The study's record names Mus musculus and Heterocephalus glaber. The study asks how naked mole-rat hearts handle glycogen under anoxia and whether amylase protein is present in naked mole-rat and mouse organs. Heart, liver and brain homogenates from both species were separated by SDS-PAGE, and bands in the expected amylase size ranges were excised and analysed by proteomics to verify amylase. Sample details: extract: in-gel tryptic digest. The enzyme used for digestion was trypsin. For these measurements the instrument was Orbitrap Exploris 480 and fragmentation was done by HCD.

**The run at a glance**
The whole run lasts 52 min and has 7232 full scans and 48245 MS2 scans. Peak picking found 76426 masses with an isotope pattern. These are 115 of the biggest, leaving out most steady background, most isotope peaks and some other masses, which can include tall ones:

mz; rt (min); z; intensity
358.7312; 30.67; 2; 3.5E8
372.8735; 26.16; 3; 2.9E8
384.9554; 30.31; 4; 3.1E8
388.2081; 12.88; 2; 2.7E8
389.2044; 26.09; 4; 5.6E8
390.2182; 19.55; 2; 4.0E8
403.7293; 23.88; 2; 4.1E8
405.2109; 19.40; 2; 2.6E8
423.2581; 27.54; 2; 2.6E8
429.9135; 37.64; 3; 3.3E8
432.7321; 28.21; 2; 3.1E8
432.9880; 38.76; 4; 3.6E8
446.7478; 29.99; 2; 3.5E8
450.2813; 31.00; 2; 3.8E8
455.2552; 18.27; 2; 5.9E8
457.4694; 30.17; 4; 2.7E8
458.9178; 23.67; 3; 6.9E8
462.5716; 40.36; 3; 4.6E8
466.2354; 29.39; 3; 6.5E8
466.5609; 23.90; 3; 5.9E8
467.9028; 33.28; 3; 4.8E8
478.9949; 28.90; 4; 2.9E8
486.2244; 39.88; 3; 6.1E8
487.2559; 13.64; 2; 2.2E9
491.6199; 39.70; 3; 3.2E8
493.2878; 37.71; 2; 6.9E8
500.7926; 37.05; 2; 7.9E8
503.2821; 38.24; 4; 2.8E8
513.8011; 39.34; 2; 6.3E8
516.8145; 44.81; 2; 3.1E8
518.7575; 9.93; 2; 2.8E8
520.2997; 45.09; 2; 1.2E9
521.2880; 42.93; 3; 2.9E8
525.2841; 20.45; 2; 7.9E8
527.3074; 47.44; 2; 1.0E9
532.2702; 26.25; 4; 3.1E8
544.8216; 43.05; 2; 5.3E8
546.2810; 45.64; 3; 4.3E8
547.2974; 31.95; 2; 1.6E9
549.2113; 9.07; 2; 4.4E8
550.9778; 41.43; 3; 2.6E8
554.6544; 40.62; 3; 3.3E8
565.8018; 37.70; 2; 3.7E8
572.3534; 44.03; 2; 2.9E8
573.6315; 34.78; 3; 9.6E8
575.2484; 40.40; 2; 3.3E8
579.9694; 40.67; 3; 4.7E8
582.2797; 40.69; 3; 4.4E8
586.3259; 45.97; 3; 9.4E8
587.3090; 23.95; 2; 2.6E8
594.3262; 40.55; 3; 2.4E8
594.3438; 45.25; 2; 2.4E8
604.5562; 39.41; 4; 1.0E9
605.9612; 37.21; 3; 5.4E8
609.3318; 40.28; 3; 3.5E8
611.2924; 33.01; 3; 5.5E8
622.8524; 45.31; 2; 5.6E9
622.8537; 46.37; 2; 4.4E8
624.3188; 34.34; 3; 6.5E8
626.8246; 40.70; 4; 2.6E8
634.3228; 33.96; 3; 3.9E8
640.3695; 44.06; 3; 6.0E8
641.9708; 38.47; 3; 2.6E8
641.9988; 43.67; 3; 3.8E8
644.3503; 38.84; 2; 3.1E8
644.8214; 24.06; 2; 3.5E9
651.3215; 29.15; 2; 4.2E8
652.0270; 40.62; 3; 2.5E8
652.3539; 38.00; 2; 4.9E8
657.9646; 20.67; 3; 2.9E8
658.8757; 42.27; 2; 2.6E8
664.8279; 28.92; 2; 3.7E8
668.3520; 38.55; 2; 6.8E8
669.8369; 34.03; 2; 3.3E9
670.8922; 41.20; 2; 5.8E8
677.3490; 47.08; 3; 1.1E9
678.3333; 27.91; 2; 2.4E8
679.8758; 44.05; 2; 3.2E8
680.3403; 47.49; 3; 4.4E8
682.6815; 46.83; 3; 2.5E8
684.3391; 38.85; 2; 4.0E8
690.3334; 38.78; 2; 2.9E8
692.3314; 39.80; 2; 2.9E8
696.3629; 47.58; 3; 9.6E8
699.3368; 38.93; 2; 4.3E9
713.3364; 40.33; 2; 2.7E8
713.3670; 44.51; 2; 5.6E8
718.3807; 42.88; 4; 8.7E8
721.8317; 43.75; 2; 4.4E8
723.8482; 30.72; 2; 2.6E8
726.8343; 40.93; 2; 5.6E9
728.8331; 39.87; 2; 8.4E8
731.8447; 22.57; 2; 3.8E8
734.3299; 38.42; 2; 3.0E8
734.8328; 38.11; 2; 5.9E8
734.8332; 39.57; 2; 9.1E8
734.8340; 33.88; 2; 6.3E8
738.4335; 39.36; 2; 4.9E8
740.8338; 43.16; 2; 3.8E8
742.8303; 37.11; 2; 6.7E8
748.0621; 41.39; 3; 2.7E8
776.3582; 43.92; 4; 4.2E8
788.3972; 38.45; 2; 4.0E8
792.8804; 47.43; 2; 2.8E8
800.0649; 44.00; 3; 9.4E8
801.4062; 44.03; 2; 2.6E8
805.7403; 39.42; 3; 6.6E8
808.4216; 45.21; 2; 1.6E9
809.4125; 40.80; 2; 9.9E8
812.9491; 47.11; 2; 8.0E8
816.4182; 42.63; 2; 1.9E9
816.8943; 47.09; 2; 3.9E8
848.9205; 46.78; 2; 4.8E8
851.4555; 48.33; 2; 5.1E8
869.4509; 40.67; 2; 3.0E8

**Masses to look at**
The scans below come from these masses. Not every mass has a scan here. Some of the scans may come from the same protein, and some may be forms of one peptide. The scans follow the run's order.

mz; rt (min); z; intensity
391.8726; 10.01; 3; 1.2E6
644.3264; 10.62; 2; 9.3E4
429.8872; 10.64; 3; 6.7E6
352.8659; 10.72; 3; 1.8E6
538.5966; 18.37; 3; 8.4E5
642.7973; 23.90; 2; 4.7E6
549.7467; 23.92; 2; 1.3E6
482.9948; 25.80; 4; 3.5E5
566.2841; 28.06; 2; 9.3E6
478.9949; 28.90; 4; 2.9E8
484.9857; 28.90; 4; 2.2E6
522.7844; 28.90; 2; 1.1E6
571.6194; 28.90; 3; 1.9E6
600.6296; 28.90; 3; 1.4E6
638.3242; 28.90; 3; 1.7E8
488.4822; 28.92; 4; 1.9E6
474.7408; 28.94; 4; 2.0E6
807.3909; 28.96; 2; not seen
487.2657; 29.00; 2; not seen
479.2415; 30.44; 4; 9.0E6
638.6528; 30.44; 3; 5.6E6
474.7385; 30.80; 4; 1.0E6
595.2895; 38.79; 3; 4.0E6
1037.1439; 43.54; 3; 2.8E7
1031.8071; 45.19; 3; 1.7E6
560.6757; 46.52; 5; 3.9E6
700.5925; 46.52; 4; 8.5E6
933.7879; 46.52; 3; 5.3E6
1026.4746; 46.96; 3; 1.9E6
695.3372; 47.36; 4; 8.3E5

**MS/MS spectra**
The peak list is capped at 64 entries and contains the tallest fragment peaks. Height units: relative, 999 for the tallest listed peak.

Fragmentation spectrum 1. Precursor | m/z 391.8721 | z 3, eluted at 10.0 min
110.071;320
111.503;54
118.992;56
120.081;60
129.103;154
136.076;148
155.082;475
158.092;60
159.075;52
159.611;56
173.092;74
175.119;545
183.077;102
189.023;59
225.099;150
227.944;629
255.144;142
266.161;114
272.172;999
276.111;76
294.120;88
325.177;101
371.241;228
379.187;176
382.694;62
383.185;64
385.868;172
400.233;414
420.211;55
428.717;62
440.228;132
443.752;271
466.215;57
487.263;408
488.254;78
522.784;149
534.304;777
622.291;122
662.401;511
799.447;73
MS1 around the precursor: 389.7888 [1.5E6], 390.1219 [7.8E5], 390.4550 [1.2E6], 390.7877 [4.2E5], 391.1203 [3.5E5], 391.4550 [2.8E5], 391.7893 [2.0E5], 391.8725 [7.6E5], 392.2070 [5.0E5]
Fragment assignments: imm. H at 110.071, imm. Y at 136.076, y1-NH3 at 158.092, int(AS) at 159.075, a2 at 173.092, y1 at 175.119, b2-H2O at 183.077, int(SH) at 225.099, y2-NH3 at 255.144, int(HK) at 266.161, y2 at 272.172, y8 3+ at 325.177, y3 at 371.241, precursor-H2O 3+ at 385.868, y6 2+ at 400.233, int(SSHK) at 440.228, y7 2+ at 443.752, y8 2+ at 487.263, y9 2+ at 522.784, y4 at 534.304, b6-H2O at 622.291, y5 at 662.401
Top candidate: EASSHKYVPR, 99%
Source protein: Tubulin beta-3 chain (Tubb3, Q9ERD7, Mus musculus)

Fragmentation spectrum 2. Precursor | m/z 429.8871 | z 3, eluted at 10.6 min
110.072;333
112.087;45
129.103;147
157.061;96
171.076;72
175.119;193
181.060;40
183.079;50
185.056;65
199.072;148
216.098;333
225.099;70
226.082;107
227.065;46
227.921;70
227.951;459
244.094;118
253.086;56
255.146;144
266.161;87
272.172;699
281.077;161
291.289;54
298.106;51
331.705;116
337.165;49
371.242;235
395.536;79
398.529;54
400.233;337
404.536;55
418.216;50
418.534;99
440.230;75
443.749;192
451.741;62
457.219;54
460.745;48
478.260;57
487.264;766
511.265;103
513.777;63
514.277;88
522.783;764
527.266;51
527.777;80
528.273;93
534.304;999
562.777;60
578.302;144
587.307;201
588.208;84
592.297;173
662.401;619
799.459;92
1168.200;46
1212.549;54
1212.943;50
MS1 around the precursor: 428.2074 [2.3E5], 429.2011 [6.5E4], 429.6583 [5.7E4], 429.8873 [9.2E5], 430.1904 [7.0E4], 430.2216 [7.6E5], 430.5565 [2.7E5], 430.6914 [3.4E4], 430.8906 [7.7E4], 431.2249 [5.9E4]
Relative to scan 1, this peptide measures about 114.04 Da heavier. The peaks in common include that scan's y2, y3, y4, y5, y6 2+, y7 2+, y8 2+ and y9 2+.
Fragment assignments: imm. H at 110.072, imm. R-NH3 at 112.087, y1 at 175.119, a2 at 216.098, int(SH) at 225.099, b2-H2O at 226.082, b2-NH3 at 227.065, b2 at 244.094, y2-NH3 at 255.146, int(HK) at 266.161, y2 at 272.172, b3-NH3 at 298.106, y5 2+ at 331.705, y3 at 371.242, y6 2+ at 400.233, y7 2+ at 443.749, y8-H2O 2+ at 478.260, y8 2+ at 487.264, y9-H2O 2+ at 513.777, y9-NH3 2+ at 514.277, y9 2+ at 522.783, y4 at 534.304, y10-H2O 2+ at 578.302, y10 2+ at 587.307, y5 at 662.401, y6 at 799.459
Top candidate: NEASSHKYVPR, 99%
Source protein: Tubulin beta-3 chain (Tubb3, Q9ERD7, Mus musculus)

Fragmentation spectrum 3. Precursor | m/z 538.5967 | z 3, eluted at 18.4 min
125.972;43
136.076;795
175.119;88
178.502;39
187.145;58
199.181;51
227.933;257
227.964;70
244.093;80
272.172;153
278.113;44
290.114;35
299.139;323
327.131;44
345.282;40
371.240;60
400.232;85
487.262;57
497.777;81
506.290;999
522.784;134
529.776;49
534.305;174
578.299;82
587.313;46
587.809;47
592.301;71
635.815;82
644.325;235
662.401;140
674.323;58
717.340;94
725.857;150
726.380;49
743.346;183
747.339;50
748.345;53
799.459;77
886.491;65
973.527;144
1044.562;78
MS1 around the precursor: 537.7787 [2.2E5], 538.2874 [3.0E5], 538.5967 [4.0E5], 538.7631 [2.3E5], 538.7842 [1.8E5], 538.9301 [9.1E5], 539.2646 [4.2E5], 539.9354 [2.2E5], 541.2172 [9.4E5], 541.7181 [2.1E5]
Relative to scan 2, the neutral mass is about 326.13 Da heavier. Shared peaks include that scan's y3, y4, y5, y6, y6 2+, y8 2+, y9 2+ and y10 2+.
Fragment assignments: imm. Y at 136.076, y1 at 175.119, int(NE) at 244.093, y2 at 272.172, int(YN) at 278.113, a2 at 299.139, b2 at 327.131, y3 at 371.240, y6 2+ at 400.232, y8 2+ at 487.262, y9 2+ at 522.784, y4 at 534.305, y10-H2O 2+ at 578.299, y10 2+ at 587.313, y10 2+ isotope at 587.809, y11-NH3 2+ at 635.815, y11 2+ at 644.325, y5 at 662.401, y12-NH3 2+ at 717.340, y12 2+ at 725.857, y6 at 799.459, y7 at 886.491, y8 at 973.527, y9 at 1044.562
Top candidate: YYNEASSHKYVPR, 99%
Source protein: Tubulin beta-3 chain (Tubb3, Q9ERD7, Mus musculus)

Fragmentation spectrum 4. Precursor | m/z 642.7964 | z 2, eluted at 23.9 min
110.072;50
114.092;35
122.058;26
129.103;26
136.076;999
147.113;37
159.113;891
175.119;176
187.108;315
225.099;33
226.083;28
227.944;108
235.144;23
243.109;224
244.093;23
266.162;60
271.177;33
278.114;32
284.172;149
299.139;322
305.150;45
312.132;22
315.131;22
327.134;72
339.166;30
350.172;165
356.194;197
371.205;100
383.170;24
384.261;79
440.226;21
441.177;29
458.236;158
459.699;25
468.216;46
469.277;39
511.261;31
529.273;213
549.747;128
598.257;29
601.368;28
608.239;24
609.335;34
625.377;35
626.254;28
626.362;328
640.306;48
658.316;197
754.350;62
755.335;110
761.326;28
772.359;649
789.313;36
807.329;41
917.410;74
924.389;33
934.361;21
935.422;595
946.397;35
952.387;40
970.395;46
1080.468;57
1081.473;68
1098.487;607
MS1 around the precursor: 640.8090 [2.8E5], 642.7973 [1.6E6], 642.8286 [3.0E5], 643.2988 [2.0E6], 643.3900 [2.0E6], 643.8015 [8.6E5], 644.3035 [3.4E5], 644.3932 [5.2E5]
Fragment assignments: imm. H at 110.072, y1-H2O at 129.103, imm. Y at 136.076, y1 at 147.113, a2 at 159.113, b2 at 187.108, int(SH) at 225.099, int(NE-H2O) at 226.083, int(NE) at 244.093, y2-H2O at 266.162, int(YN) at 278.114, y2 at 284.172, int(YY-CO) at 299.139, int(SSH) at 312.132, int(NEA) at 315.131, int(YY) at 327.134, b3 at 350.172, y3 at 371.205, int(ASSH) at 383.170, y4-H2O at 440.226, int(YYN) at 441.177, y4 at 458.236, y8-NH3 2+ at 459.699, y8 2+ at 468.216, y5-H2O at 511.261, y5 at 529.273, y9 2+ at 549.747, y6-H2O at 640.306, y6 at 658.316, y7-H2O at 754.350, y7-NH3 at 755.335, y7 at 772.359, y8-H2O at 917.410, y8 at 935.422, y9-H2O at 1080.468, y9-H2O isotope at 1081.473, y9 at 1098.487
Top candidate: SVYYNEASSHK, 99%
Source protein: Tubulin beta-3 chain (Tubb3, Q9ERD7, Mus musculus)

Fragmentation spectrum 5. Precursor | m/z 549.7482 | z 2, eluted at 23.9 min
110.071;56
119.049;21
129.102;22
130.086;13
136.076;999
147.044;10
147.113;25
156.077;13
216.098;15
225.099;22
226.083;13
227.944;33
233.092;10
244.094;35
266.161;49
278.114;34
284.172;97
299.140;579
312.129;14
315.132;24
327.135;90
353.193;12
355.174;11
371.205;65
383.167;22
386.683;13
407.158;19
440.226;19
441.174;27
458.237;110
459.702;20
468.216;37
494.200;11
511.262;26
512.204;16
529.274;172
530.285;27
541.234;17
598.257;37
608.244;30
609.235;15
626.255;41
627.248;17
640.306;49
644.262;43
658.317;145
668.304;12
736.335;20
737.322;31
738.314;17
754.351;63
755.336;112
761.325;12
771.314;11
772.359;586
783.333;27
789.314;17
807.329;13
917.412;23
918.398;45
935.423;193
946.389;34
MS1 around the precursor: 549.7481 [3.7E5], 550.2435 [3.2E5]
Compared with scan 4, the neutral mass is about 186.10 Da lighter. The two peak together, so the shorter may have broken off the longer in the ion source. The peaks in common include scan 4's y2, y3, y4, y5, y6, y7, y8 and y8 2+.
Fragment assignments: imm. H at 110.071, y1-H2O at 129.102, y1-NH3 at 130.086, imm. Y at 136.076, y1 at 147.113, int(NE-CO) at 216.098, int(SH) at 225.099, int(NE-H2O) at 226.083, int(NE) at 244.094, y2-H2O at 266.161, int(YN) at 278.114, y2 at 284.172, a2 at 299.140, int(SSH) at 312.129, int(NEA) at 315.132, b2 at 327.135, y3-H2O at 353.193, y3 at 371.205, int(ASSH) at 383.167, y7 2+ at 386.683, int(YNE) at 407.158, y4-H2O at 440.226, b3 at 441.174, y4 at 458.237, y8-NH3 2+ at 459.702, y8 2+ at 468.216, y5-H2O at 511.262, y5 at 529.274, precursor-NH3 2+ at 541.234, y6-H2O at 640.306, y6 at 658.317, y7-H2O at 754.351, y7-NH3 at 755.336, y7 at 772.359, y8-H2O at 917.412, y8-NH3 at 918.398, y8 at 935.423
Top candidate: YYNEASSHK, 99%
Source protein: Tubulin beta-3 chain (Tubb3, Q9ERD7, Mus musculus)

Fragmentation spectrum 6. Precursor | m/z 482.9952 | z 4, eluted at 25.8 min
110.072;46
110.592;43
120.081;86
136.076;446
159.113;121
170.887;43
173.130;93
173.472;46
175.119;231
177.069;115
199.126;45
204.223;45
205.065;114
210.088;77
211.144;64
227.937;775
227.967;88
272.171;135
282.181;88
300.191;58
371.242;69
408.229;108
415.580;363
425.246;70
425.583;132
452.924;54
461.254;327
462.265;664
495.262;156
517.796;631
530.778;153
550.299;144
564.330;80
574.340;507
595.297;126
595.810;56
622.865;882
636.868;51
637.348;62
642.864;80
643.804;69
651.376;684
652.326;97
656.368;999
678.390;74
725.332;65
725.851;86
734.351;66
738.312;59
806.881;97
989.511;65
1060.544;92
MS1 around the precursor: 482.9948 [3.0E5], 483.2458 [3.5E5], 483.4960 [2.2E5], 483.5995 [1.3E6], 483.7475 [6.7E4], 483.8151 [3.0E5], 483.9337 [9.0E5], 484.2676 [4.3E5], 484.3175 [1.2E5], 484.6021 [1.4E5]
Fragment assignments: -
Top candidate: not identified

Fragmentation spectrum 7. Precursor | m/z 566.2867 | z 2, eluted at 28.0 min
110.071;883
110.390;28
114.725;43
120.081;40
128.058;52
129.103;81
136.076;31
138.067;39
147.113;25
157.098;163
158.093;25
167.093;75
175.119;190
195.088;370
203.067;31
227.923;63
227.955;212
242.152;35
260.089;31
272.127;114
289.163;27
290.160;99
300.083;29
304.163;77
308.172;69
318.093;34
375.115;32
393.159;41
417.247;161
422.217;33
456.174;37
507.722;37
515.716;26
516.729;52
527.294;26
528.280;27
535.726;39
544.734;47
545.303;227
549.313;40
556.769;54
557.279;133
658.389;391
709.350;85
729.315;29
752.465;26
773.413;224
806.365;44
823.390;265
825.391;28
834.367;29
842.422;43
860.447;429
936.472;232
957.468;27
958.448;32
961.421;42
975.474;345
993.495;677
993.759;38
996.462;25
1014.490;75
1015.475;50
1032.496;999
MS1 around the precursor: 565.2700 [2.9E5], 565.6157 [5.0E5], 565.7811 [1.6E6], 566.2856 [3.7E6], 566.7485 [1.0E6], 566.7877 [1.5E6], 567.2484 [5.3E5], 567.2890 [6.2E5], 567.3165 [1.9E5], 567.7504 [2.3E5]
Fragment assignments: a2 at 129.103, b2 at 157.098, y1-NH3 at 158.093, y1 at 175.119, int(DS) at 203.067, int(LQ) at 242.152, int(GDS) at 260.089, b3 at 272.127, int(DSD-H2O) at 300.083, y2 at 304.163, int(DSD) at 318.093, int(GDSD) at 375.115, y3 at 417.247, y7-NH3 2+ at 422.217, b5-H2O at 456.174, y4-H2O at 527.294, y4-NH3 at 528.280, y4 at 545.303, precursor-H2O 2+ at 557.279, y5 at 658.389, y6 at 773.413, y7 at 860.447, y8-NH3 at 958.448, y8 at 975.474, y9-H2O at 1014.490, y9-NH3 at 1015.475, y9 at 1032.496
Top candidate: VGDSDLQLER, 99%
Source protein: Tubulin beta-3 chain (Tubb3, Q9ERD7, Mus musculus)

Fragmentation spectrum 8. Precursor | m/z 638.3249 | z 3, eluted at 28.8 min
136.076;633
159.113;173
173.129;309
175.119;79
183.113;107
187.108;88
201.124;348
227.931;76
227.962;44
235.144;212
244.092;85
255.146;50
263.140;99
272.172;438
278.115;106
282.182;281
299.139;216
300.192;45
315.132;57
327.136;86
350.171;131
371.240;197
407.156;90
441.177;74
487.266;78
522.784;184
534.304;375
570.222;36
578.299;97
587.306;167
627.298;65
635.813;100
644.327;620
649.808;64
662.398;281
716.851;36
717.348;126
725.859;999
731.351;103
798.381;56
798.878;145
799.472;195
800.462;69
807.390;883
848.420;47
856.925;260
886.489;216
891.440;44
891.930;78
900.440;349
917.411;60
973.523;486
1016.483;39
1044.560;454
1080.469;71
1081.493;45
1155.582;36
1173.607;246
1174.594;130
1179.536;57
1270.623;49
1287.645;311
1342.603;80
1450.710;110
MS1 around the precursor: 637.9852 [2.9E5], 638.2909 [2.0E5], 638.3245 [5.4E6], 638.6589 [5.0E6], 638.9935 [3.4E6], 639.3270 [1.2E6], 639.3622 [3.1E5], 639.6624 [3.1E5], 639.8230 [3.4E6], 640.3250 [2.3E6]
Compared with scan 3, this peptide measures about 299.18 Da heavier. Shared peaks include scan 3's y7, y8, y8 2+, y9, y9 2+, y10 2+, y11 2+ and y12 2+.
Fragment assignments: imm. Y at 136.076, int(SV-CO) at 159.113, a2 at 173.129, y1 at 175.119, b2-H2O at 183.113, int(SV) at 187.108, b2 at 201.124, int(VY-CO) at 235.144, int(NE) at 244.092, y2-NH3 at 255.146, int(VY) at 263.140, y2 at 272.172, int(YN) at 278.115, b3-H2O at 282.182, int(YY-CO) at 299.139, b3 at 300.192, int(NEA) at 315.132, int(YY) at 327.136, int(SVY) at 350.171, y3 at 371.240, int(YNE) at 407.156, int(YYN) at 441.177, y8 2+ at 487.266, y9 2+ at 522.784, y4 at 534.304, int(YYNE) at 570.222, y10-H2O 2+ at 578.299, y10 2+ at 587.306, y11-NH3 2+ at 635.813, y11 2+ at 644.327, y5 at 662.398, y12-H2O 2+ at 716.851, y12-NH3 2+ at 717.348, y12 2+ at 725.859, y13-H2O 2+ at 798.381, y13-NH3 2+ at 798.878, y13 2+ at 807.390, y14-NH3 2+ at 848.420, y14 2+ at 856.925, y7 at 886.489, y15-H2O 2+ at 891.440, y15-NH3 2+ at 891.930, y15 2+ at 900.440, y8 at 973.523, y9 at 1044.560, y10-H2O at 1155.582, y10 at 1173.607, y11-NH3 at 1270.623, y11 at 1287.645, y12 at 1450.710
Top candidate: ISVYYNEASSHKYVPR, 99%
Source protein: Tubulin beta-3 chain (Tubb3, Q9ERD7, Mus musculus)

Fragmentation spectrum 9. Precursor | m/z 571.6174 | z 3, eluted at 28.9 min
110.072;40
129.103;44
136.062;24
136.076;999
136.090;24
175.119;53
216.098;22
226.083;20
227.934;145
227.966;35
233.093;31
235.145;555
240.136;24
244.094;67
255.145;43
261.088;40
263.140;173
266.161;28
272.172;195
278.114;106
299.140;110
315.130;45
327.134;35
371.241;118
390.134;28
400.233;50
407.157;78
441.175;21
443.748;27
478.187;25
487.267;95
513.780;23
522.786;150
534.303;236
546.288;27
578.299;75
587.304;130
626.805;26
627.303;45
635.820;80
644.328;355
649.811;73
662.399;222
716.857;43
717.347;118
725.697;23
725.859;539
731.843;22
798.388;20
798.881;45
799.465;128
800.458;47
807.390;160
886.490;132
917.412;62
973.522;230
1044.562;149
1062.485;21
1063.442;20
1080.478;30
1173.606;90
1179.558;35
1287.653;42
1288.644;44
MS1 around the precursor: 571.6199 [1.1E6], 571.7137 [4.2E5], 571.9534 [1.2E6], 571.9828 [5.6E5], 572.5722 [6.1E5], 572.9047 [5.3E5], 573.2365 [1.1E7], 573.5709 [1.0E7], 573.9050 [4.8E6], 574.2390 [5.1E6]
Relative to scan 3, the neutral mass is about 99.06 Da heavier. Shared peaks include that scan's y7, y8, y8 2+, y9, y9 2+, y10 2+, y11 2+ and y12 2+.
Fragment assignments: imm. H at 110.072, imm. Y at 136.076, y1 at 175.119, int(NE-CO) at 216.098, int(NE-H2O) at 226.083, a2 at 235.145, int(NE) at 244.094, y2-NH3 at 255.145, b2 at 263.140, int(HK) at 266.161, y2 at 272.172, int(YN) at 278.114, int(YY-CO) at 299.140, int(NEA) at 315.130, int(YY) at 327.134, y3 at 371.241, y6 2+ at 400.233, int(YNE) at 407.157, int(YYN) at 441.175, y7 2+ at 443.748, y8 2+ at 487.267, y9-H2O 2+ at 513.780, y9 2+ at 522.786, y4 at 534.303, y10-H2O 2+ at 578.299, y10 2+ at 587.304, y11-NH3 2+ at 635.820, y11 2+ at 644.328, y5 at 662.399, y12-H2O 2+ at 716.857, y12-NH3 2+ at 717.347, y12 2+ at 725.859, y13-H2O 2+ at 798.388, y13-NH3 2+ at 798.881, y6 at 799.465, y13 2+ at 807.390, y7 at 886.490, y8 at 973.522, y9 at 1044.562, y10 at 1173.606, b10 at 1179.558, y11 at 1287.653
Top candidate: VYYNEASSHKYVPR, 99%
Source protein: Tubulin beta-3 chain (Tubb3, Q9ERD7, Mus musculus)

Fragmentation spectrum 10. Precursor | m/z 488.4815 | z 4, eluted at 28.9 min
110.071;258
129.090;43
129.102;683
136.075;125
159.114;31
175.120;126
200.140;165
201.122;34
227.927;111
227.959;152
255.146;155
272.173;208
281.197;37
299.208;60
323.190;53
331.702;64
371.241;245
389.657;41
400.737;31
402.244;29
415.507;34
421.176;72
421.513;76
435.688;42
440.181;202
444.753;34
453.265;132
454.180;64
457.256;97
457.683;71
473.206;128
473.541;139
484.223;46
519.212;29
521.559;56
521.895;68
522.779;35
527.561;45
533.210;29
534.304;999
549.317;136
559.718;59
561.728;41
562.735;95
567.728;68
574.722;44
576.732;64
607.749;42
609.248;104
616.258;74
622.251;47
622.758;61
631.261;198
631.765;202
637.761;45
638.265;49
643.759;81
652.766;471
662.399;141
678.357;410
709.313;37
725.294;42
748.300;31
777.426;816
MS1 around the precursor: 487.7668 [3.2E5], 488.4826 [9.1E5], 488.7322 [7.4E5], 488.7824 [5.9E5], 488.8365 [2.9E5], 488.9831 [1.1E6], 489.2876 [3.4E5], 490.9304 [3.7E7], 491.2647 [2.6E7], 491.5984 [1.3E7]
Fragment assignments: imm. H at 110.071, imm. Y at 136.075, y1 at 175.120, b2 at 201.122, y2-NH3 at 255.146, y2 at 272.173, y5-NH3 2+ at 323.190, y5 2+ at 331.702, y3 at 371.241, b12 3+ at 473.206, b12 3+ isotope at 473.541, precursor-NH3 4+ at 484.223, y9 2+ at 522.779, b13 3+ at 527.561, y4 at 534.304, y5 at 662.399, b12 2+ at 709.313
Top candidate: ISVYYNEASSHKYVPR, carrying a potassium ion in place of a proton (+37.956 Da) at an undetermined site, 40%
Source protein: Tubulin beta-3 chain (Tubb3, Q9ERD7, Mus musculus), if the peptide is right

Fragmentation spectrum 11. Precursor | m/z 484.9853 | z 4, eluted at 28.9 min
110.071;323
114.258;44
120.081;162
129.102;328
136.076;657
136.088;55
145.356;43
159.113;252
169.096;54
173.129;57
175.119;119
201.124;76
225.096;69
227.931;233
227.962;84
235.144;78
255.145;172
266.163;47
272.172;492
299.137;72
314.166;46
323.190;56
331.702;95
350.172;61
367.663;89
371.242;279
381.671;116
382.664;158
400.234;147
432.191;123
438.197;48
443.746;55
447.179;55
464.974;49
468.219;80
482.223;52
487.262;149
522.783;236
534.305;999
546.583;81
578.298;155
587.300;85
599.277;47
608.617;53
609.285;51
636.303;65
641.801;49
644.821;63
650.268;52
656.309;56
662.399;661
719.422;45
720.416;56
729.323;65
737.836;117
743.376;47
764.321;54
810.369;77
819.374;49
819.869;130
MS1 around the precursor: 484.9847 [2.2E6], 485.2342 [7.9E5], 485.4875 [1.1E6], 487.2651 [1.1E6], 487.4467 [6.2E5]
Against scan 8, this peptide measures about 23.96 Da heavier. The peaks in common include that scan's b2, y1, y2, y3, y4, y5, y8 2+ and y9 2+. Moved by the same mass, divided by the ion's charge: scan 8's y10 2+ to 599.277, y11 2+ to 656.309, y12 2+ to 737.836, y13 2+ to 819.374.
Fragment assignments: imm. H at 110.071, imm. Y at 136.076, a2 at 173.129, y1 at 175.119, b2 at 201.124, y2-NH3 at 255.145, int(HK) at 266.163, y2 at 272.172, y5-NH3 2+ at 323.190, y5 2+ at 331.702, int(SVY) at 350.172, y3 at 371.242, y6 2+ at 400.234, y7 2+ at 443.746, y8 2+ at 487.262, y9 2+ at 522.783, y4 at 534.305, y13 3+ at 546.583, y10 2+ at 599.277, y15 3+ at 608.617, y11 2+ at 656.309, y5 at 662.399, y12-NH3 2+ at 729.323, y12 2+ at 737.836, y13-H2O 2+ at 810.369, y13 2+ at 819.374
Top candidate: ISVYYNEASSHKYVPR, carrying an aluminium ion in place of three protons (+23.958 Da) at an undetermined site, 90%
Source protein: Tubulin beta-3 chain (Tubb3, Q9ERD7, Mus musculus)

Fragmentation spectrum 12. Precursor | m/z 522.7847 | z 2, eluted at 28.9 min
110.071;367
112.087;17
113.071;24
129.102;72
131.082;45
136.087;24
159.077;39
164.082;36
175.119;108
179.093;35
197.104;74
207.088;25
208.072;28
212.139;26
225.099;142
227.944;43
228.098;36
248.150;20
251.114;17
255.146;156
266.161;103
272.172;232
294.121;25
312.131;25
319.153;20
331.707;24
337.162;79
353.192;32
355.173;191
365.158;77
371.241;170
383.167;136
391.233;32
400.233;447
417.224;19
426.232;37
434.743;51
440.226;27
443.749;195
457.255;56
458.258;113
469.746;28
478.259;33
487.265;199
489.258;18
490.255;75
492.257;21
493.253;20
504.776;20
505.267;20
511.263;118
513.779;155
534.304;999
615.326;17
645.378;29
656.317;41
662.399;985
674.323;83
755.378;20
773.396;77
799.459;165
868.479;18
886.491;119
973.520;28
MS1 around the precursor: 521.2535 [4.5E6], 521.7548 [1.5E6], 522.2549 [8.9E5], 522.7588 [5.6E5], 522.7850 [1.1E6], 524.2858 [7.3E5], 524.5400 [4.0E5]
Relative to scan 1, the neutral mass is about 129.04 Da lighter. Shared peaks include scan 1's y1, y2, y3, y4, y5, y6 2+, y7 2+ and y8 2+.
Fragment assignments: imm. H at 110.071, imm. R-NH3 at 112.087, a2 at 131.082, b2 at 159.077, y1 at 175.119, int(SH-CO) at 197.104, int(SH-H2O) at 207.088, int(SH) at 225.099, b3-H2O at 228.098, y2-NH3 at 255.146, int(HK) at 266.161, y2 at 272.172, int(SSH-H2O) at 294.121, int(SSH) at 312.131, y5 2+ at 331.707, int(SHK) at 353.192, a4 at 355.173, b4-H2O at 365.158, y3 at 371.241, b4 at 383.167, int(KYV) at 391.233, y6 2+ at 400.233, y7-H2O 2+ at 434.743, int(SSHK) at 440.226, y7 2+ at 443.749, y8-H2O 2+ at 478.259, y8 2+ at 487.265, b5-H2O at 493.253, b5 at 511.263, precursor-H2O 2+ at 513.779, y4 at 534.304, y5-NH3 at 645.378, b6-H2O at 656.317, y5 at 662.399, b6 at 674.323, b7-H2O at 755.378, b7 at 773.396, y6 at 799.459, y7-H2O at 868.479, y7 at 886.491, y8 at 973.520
Top candidate: ASSHKYVPR, 99%
Source protein: Tubulin beta-3 chain (Tubb3, Q9ERD7, Mus musculus)

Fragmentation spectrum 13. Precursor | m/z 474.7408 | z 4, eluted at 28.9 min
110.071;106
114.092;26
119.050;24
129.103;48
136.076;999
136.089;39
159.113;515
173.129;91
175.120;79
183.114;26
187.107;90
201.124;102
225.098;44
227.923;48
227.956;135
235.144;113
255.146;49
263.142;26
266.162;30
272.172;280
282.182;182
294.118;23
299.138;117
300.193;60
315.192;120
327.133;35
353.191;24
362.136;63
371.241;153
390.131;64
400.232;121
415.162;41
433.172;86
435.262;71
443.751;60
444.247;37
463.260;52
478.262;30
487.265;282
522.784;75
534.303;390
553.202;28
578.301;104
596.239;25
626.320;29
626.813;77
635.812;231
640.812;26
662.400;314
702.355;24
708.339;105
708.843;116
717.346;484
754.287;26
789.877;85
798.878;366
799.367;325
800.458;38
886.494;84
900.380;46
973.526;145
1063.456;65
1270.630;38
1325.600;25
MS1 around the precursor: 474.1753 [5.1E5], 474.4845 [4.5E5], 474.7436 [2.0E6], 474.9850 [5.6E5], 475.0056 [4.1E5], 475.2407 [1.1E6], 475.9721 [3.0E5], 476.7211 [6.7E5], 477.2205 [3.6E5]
Against scan 8, this peptide measures about 17.02 Da lighter. Recurring here: that scan's y2, y3, y4, y5, y7, y8, y8 2+ and y9 2+. Moved by the same mass, divided by the ion's charge: scan 8's y11 to 1270.630, y11 2+ to 635.812, y12 2+ to 717.346, y13 2+ to 798.878.
Fragment assignments: imm. H at 110.071, imm. Y at 136.076, int(SV-CO) at 159.113, a2 at 173.129, y1 at 175.120, b2-H2O at 183.114, int(SV) at 187.107, b2 at 201.124, int(SH) at 225.098, int(VY-CO) at 235.144, y2-NH3 at 255.146, int(VY) at 263.142, int(HK) at 266.162, y2 at 272.172, b3-H2O at 282.182, int(YY-CO) at 299.138, b3 at 300.193, int(YY) at 327.133, y3 at 371.241, int(YN[Ammonia-loss]E) at 390.131, y6 2+ at 400.232, a4 at 435.262, y7 2+ at 443.751, b4 at 463.260, y8-H2O 2+ at 478.262, y8 2+ at 487.265, y9 2+ at 522.784, y4 at 534.303, y10-H2O 2+ at 578.301, b5 at 626.320, y11-H2O 2+ at 626.813, y11 2+ at 635.812, y5 at 662.400, y12-H2O 2+ at 708.339, y12-H2O 2+ isotope at 708.843, y12 2+ at 717.346, y13-H2O 2+ at 789.877, y13 2+ at 798.878, y7 at 886.494, y8 at 973.526, y11 at 1270.630
Top candidate: ISVYYN[Ammonia-loss]EASSHKYVPR, 75%
Source protein: Tubulin beta-3 chain (Tubb3, Q9ERD7, Mus musculus), if the peptide is right

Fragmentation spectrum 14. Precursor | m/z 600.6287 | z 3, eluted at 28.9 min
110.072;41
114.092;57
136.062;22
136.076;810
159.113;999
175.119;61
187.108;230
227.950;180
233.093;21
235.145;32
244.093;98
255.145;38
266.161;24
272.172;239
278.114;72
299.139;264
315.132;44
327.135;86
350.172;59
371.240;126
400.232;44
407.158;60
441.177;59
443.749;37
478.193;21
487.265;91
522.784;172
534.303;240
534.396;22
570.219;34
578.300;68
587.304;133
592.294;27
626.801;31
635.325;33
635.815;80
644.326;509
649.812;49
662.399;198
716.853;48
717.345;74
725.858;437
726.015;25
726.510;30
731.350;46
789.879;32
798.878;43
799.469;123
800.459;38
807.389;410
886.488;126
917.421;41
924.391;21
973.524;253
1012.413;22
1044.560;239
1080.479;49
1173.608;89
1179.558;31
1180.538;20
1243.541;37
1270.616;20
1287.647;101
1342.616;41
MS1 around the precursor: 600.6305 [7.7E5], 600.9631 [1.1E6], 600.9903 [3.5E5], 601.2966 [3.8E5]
Compared with scan 9, this peptide measures about 87.03 Da heavier. The two peak together, so the shorter may have broken off the longer in the ion source. The peaks in common include that scan's y9, y9 2+, y10, y10 2+, y11, y11 2+, y12 2+ and y13 2+. Shifted by that mass: that scan's b2 to 350.172 (b3 here).
Fragment assignments: imm. H at 110.072, imm. Y at 136.076, a2 at 159.113, y1 at 175.119, b2 at 187.108, int(NE) at 244.093, y2-NH3 at 255.145, int(HK) at 266.161, y2 at 272.172, int(YN) at 278.114, int(YY-CO) at 299.139, int(NEA) at 315.132, int(YY) at 327.135, b3 at 350.172, y3 at 371.240, y6 2+ at 400.232, int(YNE) at 407.158, int(YYN) at 441.177, y7 2+ at 443.749, int(YNEA) at 478.193, y8 2+ at 487.265, y9 2+ at 522.784, y4 at 534.303, int(YYNE) at 570.219, y10-H2O 2+ at 578.300, y10 2+ at 587.304, y11-H2O 2+ at 635.325, y11-NH3 2+ at 635.815, y11 2+ at 644.326, y5 at 662.399, y12-H2O 2+ at 716.853, y12-NH3 2+ at 717.345, y12 2+ at 725.858, y13-NH3 2+ at 798.878, y13 2+ at 807.389, y7 at 886.488, y8 at 973.524, y9 at 1044.560, y10 at 1173.608, y11-NH3 at 1270.616, y11 at 1287.647
Top candidate: SVYYNEASSHKYVPR, 99%
Source protein: Tubulin beta-3 chain (Tubb3, Q9ERD7, Mus musculus)

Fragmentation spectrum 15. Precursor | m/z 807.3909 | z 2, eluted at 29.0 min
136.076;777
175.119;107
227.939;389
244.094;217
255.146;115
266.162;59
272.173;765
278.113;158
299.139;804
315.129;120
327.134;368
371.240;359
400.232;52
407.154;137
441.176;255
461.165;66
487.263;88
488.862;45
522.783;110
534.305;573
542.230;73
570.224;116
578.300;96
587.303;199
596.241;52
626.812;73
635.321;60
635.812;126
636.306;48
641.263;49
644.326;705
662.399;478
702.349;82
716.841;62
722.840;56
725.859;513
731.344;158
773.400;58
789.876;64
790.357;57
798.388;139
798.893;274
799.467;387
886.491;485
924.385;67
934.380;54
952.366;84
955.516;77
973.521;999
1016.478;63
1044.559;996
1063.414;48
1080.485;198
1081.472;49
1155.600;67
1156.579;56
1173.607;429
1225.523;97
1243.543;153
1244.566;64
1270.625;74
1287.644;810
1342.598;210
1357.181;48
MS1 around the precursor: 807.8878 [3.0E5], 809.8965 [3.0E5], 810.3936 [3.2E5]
Same neutral mass as scan 3, in a different charge state, but 11 min later. Shared peaks include scan 3's y7, y8, y8 2+, y9, y9 2+, y10 2+, y11 2+ and y12 2+.
Fragment assignments: imm. Y at 136.076, y1 at 175.119, int(NE) at 244.094, y2-NH3 at 255.146, int(HK) at 266.162, y2 at 272.173, int(YN) at 278.113, a2 at 299.139, int(NEA) at 315.129, b2 at 327.134, y3 at 371.240, y6 2+ at 400.232, int(YNE) at 407.154, b3 at 441.176, y8 2+ at 487.263, y9 2+ at 522.783, y4 at 534.305, b4 at 570.224, y10-H2O 2+ at 578.300, y10 2+ at 587.303, y11-H2O 2+ at 635.321, y11-NH3 2+ at 635.812, b5 at 641.263, y11 2+ at 644.326, y5 at 662.399, y12 2+ at 725.859, precursor-H2O 2+ at 798.388, y6 at 799.467, y7 at 886.491, b8-H2O at 934.380, y8-H2O at 955.516, y8 at 973.521, y9 at 1044.559, b9 at 1080.485, y10-H2O at 1155.600, y10-NH3 at 1156.579, y10 at 1173.607, b10-H2O at 1225.523, b10 at 1243.543, y11-NH3 at 1270.625, y11 at 1287.644, b11 at 1342.598
Top candidate: YYNEASSHKYVPR, 99%
Source protein: Tubulin beta-3 chain (Tubb3, Q9ERD7, Mus musculus)

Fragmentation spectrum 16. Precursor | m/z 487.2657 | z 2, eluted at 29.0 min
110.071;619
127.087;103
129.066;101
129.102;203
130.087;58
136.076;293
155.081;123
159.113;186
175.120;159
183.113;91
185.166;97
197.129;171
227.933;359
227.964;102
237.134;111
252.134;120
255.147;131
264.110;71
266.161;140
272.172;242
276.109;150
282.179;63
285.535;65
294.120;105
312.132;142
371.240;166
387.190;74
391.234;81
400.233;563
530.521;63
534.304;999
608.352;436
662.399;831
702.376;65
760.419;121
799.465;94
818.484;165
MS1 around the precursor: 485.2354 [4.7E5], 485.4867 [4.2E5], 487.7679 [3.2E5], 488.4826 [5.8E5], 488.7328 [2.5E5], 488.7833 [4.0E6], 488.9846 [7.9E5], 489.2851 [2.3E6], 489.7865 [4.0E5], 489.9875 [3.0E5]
Compared with scan 12, this peptide measures about 71.04 Da lighter. Shared peaks include that scan's y1, y2, y3, y4, y5, y6 and y6 2+. Shifted by that mass: scan 12's b4 to 312.132 (b3 here).
Fragment assignments: imm. H at 110.071, imm. Y at 136.076, y1 at 175.120, int(VP) at 197.129, y2-NH3 at 255.147, int(HK) at 266.161, y2 at 272.172, b3-H2O at 294.120, b3 at 312.132, y3 at 371.240, int(KYV) at 391.234, y6 2+ at 400.233, y4 at 534.304, y5 at 662.399, y6 at 799.465
Top candidate: SSHKYVPR, 99%
Source protein: Tubulin beta-3 chain (Tubb3, Q9ERD7, Mus musculus)

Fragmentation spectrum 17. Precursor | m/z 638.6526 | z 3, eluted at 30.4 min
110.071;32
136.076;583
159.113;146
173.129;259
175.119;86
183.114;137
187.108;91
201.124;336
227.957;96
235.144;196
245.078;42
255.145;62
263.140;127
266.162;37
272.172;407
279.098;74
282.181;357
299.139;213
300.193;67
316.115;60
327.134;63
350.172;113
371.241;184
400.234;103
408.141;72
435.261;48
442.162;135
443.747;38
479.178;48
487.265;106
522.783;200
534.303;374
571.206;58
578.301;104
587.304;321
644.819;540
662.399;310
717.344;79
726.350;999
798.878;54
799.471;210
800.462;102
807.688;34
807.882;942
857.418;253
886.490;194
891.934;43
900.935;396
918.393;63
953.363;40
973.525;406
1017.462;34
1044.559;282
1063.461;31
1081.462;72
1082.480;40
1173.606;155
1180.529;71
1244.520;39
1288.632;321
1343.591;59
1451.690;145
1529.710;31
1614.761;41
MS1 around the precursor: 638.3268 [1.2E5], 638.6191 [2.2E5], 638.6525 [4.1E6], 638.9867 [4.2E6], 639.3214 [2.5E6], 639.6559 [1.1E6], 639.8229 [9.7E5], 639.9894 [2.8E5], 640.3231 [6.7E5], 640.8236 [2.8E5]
Against scan 8, this peptide measures about 0.98 Da heavier. The peaks in common include that scan's y5, y7, y8, y8 2+, y9, y9 2+, y10 and y10 2+. Shifted by that mass, divided by the ion's charge: scan 8's y11 to 1288.632, y11 2+ to 644.819, y12 to 1451.690, y12 2+ to 726.350, y13 2+ to 807.882.
Fragment assignments: imm. H at 110.071, imm. Y at 136.076, int(SV-CO) at 159.113, a2 at 173.129, y1 at 175.119, b2-H2O at 183.114, int(SV) at 187.108, b2 at 201.124, int(VY-CO) at 235.144, int(N[Deamidated]E) at 245.078, y2-NH3 at 255.145, int(VY) at 263.140, int(HK) at 266.162, y2 at 272.172, int(YN[Deamidated]) at 279.098, b3-H2O at 282.181, int(YY-CO) at 299.139, b3 at 300.193, int(N[Deamidated]EA) at 316.115, int(YY) at 327.134, int(SVY) at 350.172, y3 at 371.241, y6 2+ at 400.234, int(YN[Deamidated]E) at 408.141, int(YYN[Deamidated]) at 442.162, y7 2+ at 443.747, int(YN[Deamidated]EA) at 479.178, y8 2+ at 487.265, y9 2+ at 522.783, y4 at 534.303, int(YYN[Deamidated]E) at 571.206, y10-H2O 2+ at 578.301, y10 2+ at 587.304, y11 2+ at 644.819, y5 at 662.399, y12-H2O 2+ at 717.344, y12 2+ at 726.350, y13-H2O 2+ at 798.878, y13 2+ at 807.882, y14 2+ at 857.418, y7 at 886.490, y15-H2O 2+ at 891.934, y15 2+ at 900.935, y8 at 973.525, y9 at 1044.559, y10 at 1173.606, y11 at 1288.632, y12 at 1451.690, y13 at 1614.761
Top candidate: ISVYYN[Deamidated]EASSHKYVPR, 99%
Source protein: Tubulin beta-3 chain (Tubb3, Q9ERD7, Mus musculus)

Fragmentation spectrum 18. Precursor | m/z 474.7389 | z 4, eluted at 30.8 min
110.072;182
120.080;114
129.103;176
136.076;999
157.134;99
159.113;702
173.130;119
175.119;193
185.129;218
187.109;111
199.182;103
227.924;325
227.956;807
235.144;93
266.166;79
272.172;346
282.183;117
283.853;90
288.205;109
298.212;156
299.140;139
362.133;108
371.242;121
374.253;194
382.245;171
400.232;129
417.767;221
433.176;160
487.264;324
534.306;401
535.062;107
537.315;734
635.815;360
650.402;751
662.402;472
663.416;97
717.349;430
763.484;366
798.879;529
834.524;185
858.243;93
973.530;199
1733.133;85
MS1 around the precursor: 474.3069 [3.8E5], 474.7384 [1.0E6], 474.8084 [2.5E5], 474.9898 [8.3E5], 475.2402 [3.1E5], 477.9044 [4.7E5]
Compared with scan 8, the neutral mass is about 17.03 Da lighter. Recurring here: that scan's y1, y2, y3, y4, y5, y8 and y8 2+. Moved by the same mass, divided by the ion's charge: scan 8's y11 2+ to 635.815, y12 2+ to 717.349, y13 2+ to 798.879.
Fragment assignments: imm. H at 110.072, imm. Y at 136.076, int(SV-CO) at 159.113, a2 at 173.130, y1 at 175.119, int(SV) at 187.109, y2 at 272.172, b3-H2O at 282.183, y3 at 371.242, y6 2+ at 400.232, y8 2+ at 487.264, y4 at 534.306, y11 2+ at 635.815, y5 at 662.402, y12 2+ at 717.349, y13 2+ at 798.879, y8 at 973.530
Top candidate: ISVYYN[Ammonia-loss]EASSHKYVPR, 70%
Source protein: Tubulin beta-3 chain (Tubb3, Q9ERD7, Mus musculus), if the peptide is right

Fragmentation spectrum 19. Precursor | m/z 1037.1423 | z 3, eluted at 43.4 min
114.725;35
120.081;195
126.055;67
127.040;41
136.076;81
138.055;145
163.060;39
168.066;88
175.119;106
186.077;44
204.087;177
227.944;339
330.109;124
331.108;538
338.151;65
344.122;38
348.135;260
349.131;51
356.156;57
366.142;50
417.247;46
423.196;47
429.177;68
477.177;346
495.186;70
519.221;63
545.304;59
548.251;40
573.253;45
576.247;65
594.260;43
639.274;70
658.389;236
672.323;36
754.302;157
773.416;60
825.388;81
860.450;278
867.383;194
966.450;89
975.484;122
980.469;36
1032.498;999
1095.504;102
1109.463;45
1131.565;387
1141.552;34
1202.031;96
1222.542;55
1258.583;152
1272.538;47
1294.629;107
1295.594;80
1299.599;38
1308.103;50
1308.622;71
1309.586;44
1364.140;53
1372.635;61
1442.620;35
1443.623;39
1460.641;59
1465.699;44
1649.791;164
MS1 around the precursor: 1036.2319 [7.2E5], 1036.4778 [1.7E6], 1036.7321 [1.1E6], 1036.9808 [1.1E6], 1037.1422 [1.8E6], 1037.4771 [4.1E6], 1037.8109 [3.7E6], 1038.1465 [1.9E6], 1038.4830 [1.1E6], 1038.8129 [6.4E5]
Compared with scan 7, the neutral mass is about 1977.85 Da heavier. Recurring here: scan 7's y1, y3, y4, y5, y6, y7, y8 and y9.
Fragment assignments: imm. F at 120.081, imm. Y at 136.076, y1 at 175.119, a2 at 338.151, b2-H2O at 348.135, int(PSGN) at 356.156, b2 at 366.142, y3 at 417.247, int(HGID) at 423.196, b3-H2O at 477.177, b3 at 495.186, int(PSGNY) at 519.221, y4 at 545.304, b4-H2O at 576.247, b4 at 594.260, y5 at 658.389, y6 at 773.416, y15 2+ at 825.388, y7 at 860.450, y8 at 975.484, y9 at 1032.498, y10 at 1131.565, y22 2+ at 1202.031, y23 2+ at 1258.583, y11 at 1294.629, y24-NH3 2+ at 1299.599, y24 2+ at 1308.103, y25-NH3 2+ at 1364.140, y25 2+ at 1372.635, b12-H2O at 1442.620, b12-H2O isotope at 1443.623, b12 at 1460.641, y13 at 1465.699, y15 at 1649.791
Top candidate: FW[Dioxidation]EVISDEHGIDPSGNYVGDSDLQLER, 90%
Source protein: Tubulin beta-3 chain (Tubb3, Q9ERD7, Mus musculus)

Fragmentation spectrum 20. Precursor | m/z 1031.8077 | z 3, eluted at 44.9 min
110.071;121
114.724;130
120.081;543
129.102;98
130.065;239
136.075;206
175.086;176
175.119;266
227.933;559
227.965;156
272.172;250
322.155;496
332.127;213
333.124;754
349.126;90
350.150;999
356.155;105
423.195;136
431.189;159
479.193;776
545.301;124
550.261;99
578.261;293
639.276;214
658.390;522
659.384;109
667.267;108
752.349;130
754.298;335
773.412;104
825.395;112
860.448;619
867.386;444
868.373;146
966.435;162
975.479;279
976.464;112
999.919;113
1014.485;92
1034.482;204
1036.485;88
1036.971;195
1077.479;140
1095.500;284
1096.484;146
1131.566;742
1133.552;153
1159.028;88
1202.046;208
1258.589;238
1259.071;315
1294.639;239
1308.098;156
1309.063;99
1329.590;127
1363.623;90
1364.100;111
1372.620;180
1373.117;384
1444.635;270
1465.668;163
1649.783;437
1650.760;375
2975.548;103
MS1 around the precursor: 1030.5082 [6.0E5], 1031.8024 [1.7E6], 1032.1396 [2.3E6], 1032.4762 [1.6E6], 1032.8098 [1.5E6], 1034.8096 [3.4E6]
Against scan 19, the neutral mass is about 16.00 Da lighter. The peaks in common include that scan's y11, y13, y15, y15 2+, y22 2+, y23 2+, y24 2+ and y25 2+. Moved by the same mass: scan 19's b3 to 479.193, b4 to 578.261, b12 to 1444.635.
Fragment assignments: imm. H at 110.071, imm. F at 120.081, imm. Y at 136.075, y1 at 175.119, a2 at 322.155, int(W[Oxidation]E) at 332.127, b2 at 350.150, int(PSGN) at 356.155, b3 at 479.193, y4 at 545.301, b4 at 578.261, y5 at 658.390, y6 at 773.412, y15 2+ at 825.395, y7 at 860.448, y8 at 975.479, y9-H2O at 1014.485, y19 2+ at 1036.485, y10 at 1131.566, y22 2+ at 1202.046, y23 2+ at 1258.589, y11 at 1294.639, y24 2+ at 1308.098, b11 at 1329.590, y25-H2O 2+ at 1363.623, y25-NH3 2+ at 1364.100, y25 2+ at 1372.620, y25 2+ isotope at 1373.117, b12 at 1444.635, y13 at 1465.668, y15 at 1649.783
Top candidate: FW[Oxidation]EVISDEHGIDPSGNYVGDSDLQLER, 70%
Source protein: Tubulin beta-3 chain (Tubb3, Q9ERD7, Mus musculus), if the peptide is right

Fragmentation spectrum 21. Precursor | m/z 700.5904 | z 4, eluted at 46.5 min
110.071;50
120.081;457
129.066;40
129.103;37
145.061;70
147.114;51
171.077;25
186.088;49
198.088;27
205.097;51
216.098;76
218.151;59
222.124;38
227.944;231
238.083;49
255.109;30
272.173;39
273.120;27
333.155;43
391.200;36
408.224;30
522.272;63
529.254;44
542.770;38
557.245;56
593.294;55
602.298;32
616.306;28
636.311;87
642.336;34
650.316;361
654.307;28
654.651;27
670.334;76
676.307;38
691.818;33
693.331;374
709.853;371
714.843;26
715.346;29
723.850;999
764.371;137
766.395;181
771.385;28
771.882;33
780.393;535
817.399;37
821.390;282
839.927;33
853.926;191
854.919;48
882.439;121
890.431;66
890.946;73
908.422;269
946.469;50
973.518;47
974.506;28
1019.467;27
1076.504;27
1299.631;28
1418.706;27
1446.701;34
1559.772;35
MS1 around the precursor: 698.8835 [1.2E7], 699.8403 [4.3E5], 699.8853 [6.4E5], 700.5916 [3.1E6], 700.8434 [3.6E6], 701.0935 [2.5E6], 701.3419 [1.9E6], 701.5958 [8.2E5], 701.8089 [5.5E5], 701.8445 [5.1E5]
Fragment assignments: imm. H at 110.071, imm. F at 120.081, int(GA) at 129.066, y1-H2O at 129.103, b2 at 145.061, y1 at 147.114, int(GQ) at 186.088, b3-H2O at 198.088, int(FG) at 205.097, b3 at 216.098, y2 at 218.151, int(GQS-H2O) at 255.109, int(GQS) at 273.120, int(FGQ) at 333.155, y3-NH3 at 391.200, y3 at 408.224, y4 at 522.272, a6 at 529.254, b6 at 557.245, b11 2+ at 593.294, y5 at 636.311, a7 at 642.336, b12 2+ at 650.316, b7 at 670.334, y6-NH3 at 676.307, y6 at 693.331, b13-H2O 2+ at 714.843, b13-NH3 2+ at 715.346, b13 2+ at 723.850, y7 at 764.371, b14-H2O 2+ at 771.385, b14-NH3 2+ at 771.882, b14 2+ at 780.393, b8 at 817.399, y8 at 821.390, b15 2+ at 853.926, b16 2+ at 882.439, y9 at 908.422, b17 2+ at 946.469, y10-NH3 at 1019.467, b12 at 1299.631, a13 at 1418.706, b13 at 1446.701, b14 at 1559.772
Top candidate: SGAFGHLFRPDNFIFGQSGAGNNW[Trp->Kynurenin]AK, 90%
Source protein: Tubulin beta-3 chain (Tubb3, Q9ERD7, Mus musculus)

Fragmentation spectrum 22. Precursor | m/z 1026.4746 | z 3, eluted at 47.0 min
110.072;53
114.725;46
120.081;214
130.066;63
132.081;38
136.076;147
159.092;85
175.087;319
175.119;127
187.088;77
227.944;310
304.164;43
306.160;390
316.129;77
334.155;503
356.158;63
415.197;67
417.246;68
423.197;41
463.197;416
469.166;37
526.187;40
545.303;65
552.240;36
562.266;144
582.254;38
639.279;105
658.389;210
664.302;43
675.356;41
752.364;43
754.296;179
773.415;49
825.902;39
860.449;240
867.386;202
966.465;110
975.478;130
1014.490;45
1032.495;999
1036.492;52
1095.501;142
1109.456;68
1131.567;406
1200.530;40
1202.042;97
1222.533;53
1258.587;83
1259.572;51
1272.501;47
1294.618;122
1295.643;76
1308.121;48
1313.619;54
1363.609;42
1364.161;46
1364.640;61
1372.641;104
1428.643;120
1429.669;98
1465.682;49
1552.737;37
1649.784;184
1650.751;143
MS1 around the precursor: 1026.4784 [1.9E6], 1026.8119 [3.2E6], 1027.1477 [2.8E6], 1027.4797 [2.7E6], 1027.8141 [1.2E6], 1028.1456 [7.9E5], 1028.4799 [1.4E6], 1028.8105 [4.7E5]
Compared with scan 19, the neutral mass is about 32.00 Da lighter. The peaks in common include scan 19's y10, y11, y13, y15, y22 2+, y23 2+, y24 2+ and y25 2+. Shifted by that mass: that scan's b4 to 562.266, b12 to 1428.643.
Fragment assignments: imm. H at 110.072, imm. F at 120.081, imm. Y at 136.076, imm. W at 159.092, y1 at 175.119, y2 at 304.164, a2 at 306.160, int(WE) at 316.129, b2 at 334.155, int(PSGN) at 356.158, int(WEV) at 415.197, y3 at 417.246, int(HGID) at 423.197, b3 at 463.197, int(SDEH) at 469.166, y4 at 545.303, b4 at 562.266, y5 at 658.389, b5 at 675.356, y6 at 773.415, y7 at 860.449, y8 at 975.478, y9-H2O at 1014.490, y9 at 1032.495, y19 2+ at 1036.492, y10 at 1131.567, b10 at 1200.530, y22 2+ at 1202.042, y23 2+ at 1258.587, y11 at 1294.618, y24 2+ at 1308.121, b11 at 1313.619, y25 2+ at 1372.641, b12 at 1428.643, y13 at 1465.682, y14 at 1552.737, y15 at 1649.784
Top candidate: FWEVISDEHGIDPSGNYVGDSDLQLER, 99%
Source protein: Tubulin beta-3 chain (Tubb3, Q9ERD7, Mus musculus)

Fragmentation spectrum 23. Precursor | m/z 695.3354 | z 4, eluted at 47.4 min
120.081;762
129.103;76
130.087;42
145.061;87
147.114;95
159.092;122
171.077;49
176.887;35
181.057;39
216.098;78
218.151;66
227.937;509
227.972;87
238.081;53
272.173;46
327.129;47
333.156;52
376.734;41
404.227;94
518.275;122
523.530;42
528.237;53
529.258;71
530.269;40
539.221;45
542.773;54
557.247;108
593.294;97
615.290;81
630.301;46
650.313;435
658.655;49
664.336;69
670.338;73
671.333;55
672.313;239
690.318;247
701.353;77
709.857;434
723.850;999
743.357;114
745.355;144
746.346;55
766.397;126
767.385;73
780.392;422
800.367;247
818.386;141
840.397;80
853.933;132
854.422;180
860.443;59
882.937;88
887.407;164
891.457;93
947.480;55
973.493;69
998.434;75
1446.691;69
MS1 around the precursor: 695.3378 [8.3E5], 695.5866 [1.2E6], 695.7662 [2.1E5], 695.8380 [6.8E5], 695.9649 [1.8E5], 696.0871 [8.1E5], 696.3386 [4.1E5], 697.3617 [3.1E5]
Relative to scan 21, this peptide measures about 21.02 Da lighter. Shared peaks include scan 21's b11 2+, b12 2+, b13, b13 2+, b14 2+, b15 2+, y1 and y2. Moved by the same mass: scan 21's y5 to 615.290, y6 to 672.313, y7 to 743.357, y8 to 800.367, y9 to 887.407.
Fragment assignments: imm. F at 120.081, y1-H2O at 129.103, y1-NH3 at 130.087, b2 at 145.061, y1 at 147.114, imm. W at 159.092, b3 at 216.098, y2 at 218.151, int(PDN) at 327.129, int(FGQ) at 333.156, y3 at 404.227, y4 at 518.275, y11-NH3 2+ at 528.237, b6 at 557.247, b11 2+ at 593.294, y5 at 615.290, b12 2+ at 650.313, b7 at 670.338, y6 at 672.313, b13 2+ at 723.850, y7 at 743.357, b14 2+ at 780.392, y8 at 800.367, b15 2+ at 853.933, y9 at 887.407, b9 at 973.493, y10-NH3 at 998.434, b13 at 1446.691
Top candidate: SGAFGHLFRPDNFIFGQSGAGN[Ammonia-loss]NWAK, 65% or SGAFGHLFRPDNFIFGQSGAGNN[Ammonia-loss]WAK, 10%
Source protein: Tubulin beta-3 chain (Tubb3, Q9ERD7, Mus musculus), if the peptide is right

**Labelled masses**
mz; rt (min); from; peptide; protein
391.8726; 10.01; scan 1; EASSHKYVPR; Tubb3
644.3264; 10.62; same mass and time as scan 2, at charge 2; NEASSHKYVPR; Tubb3
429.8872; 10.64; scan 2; NEASSHKYVPR; Tubb3
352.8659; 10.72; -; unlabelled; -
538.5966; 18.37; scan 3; YYNEASSHKYVPR; Tubb3
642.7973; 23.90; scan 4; SVYYNEASSHK; Tubb3
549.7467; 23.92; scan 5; YYNEASSHK; Tubb3
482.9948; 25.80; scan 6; unlabelled; -
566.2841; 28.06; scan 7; VGDSDLQLER; Tubb3
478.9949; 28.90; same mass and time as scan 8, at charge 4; ISVYYNEASSHKYVPR; Tubb3
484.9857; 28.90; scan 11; ISVYYNEASSHKYVPR + an aluminium ion in place of three protons (+23.958 Da) (site open); Tubb3
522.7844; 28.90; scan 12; ASSHKYVPR; Tubb3
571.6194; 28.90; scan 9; VYYNEASSHKYVPR; Tubb3
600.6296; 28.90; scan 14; SVYYNEASSHKYVPR; Tubb3
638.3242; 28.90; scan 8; ISVYYNEASSHKYVPR; Tubb3
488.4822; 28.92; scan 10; ISVYYNEASSHKYVPR plus a potassium ion in place of a proton (+37.956 Da), site not determined (only a guess); Tubb3, if the peptide is right
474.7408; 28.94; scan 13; ISVYYN[Ammonia-loss]EASSHKYVPR (uncertain); Tubb3, if the peptide is right
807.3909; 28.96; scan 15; YYNEASSHKYVPR; Tubb3
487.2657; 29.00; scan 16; SSHKYVPR; Tubb3
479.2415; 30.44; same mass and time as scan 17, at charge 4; ISVYYN[Deamidated]EASSHKYVPR; Tubb3
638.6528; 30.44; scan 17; ISVYYN[Deamidated]EASSHKYVPR; Tubb3
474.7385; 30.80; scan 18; ISVYYN[Ammonia-loss]EASSHKYVPR (uncertain); Tubb3, if the peptide is right
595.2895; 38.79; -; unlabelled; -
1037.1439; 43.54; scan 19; FW[Dioxidation]EVISDEHGIDPSGNYVGDSDLQLER; Tubb3
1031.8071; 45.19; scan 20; FW[Oxidation]EVISDEHGIDPSGNYVGDSDLQLER (uncertain); Tubb3, if the peptide is right
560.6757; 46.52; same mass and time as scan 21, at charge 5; SGAFGHLFRPDNFIFGQSGAGNNW[Trp->Kynurenin]AK; Tubb3
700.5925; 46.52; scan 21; SGAFGHLFRPDNFIFGQSGAGNNW[Trp->Kynurenin]AK; Tubb3
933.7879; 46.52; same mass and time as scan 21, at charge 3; SGAFGHLFRPDNFIFGQSGAGNNW[Trp->Kynurenin]AK; Tubb3
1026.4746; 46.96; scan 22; FWEVISDEHGIDPSGNYVGDSDLQLER; Tubb3
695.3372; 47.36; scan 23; SGAFGHLFRPDNFIFGQSGAGN[Ammonia-loss]NWAK (uncertain); Tubb3, if the peptide is right

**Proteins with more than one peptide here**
- Scans 1, 2, 3, 4, 5, 7, 8, 9, 11, 12, 14, 15, 16, 17, 19, 21 and 22: 13 peptides of Tubulin beta-3 chain (Tubb3, Q9ERD7, Mus musculus). These scans cover residues 20-62 and 78-103 of its 450 residues. Scans 10, 13, 18, 20 and 23 may belong here too.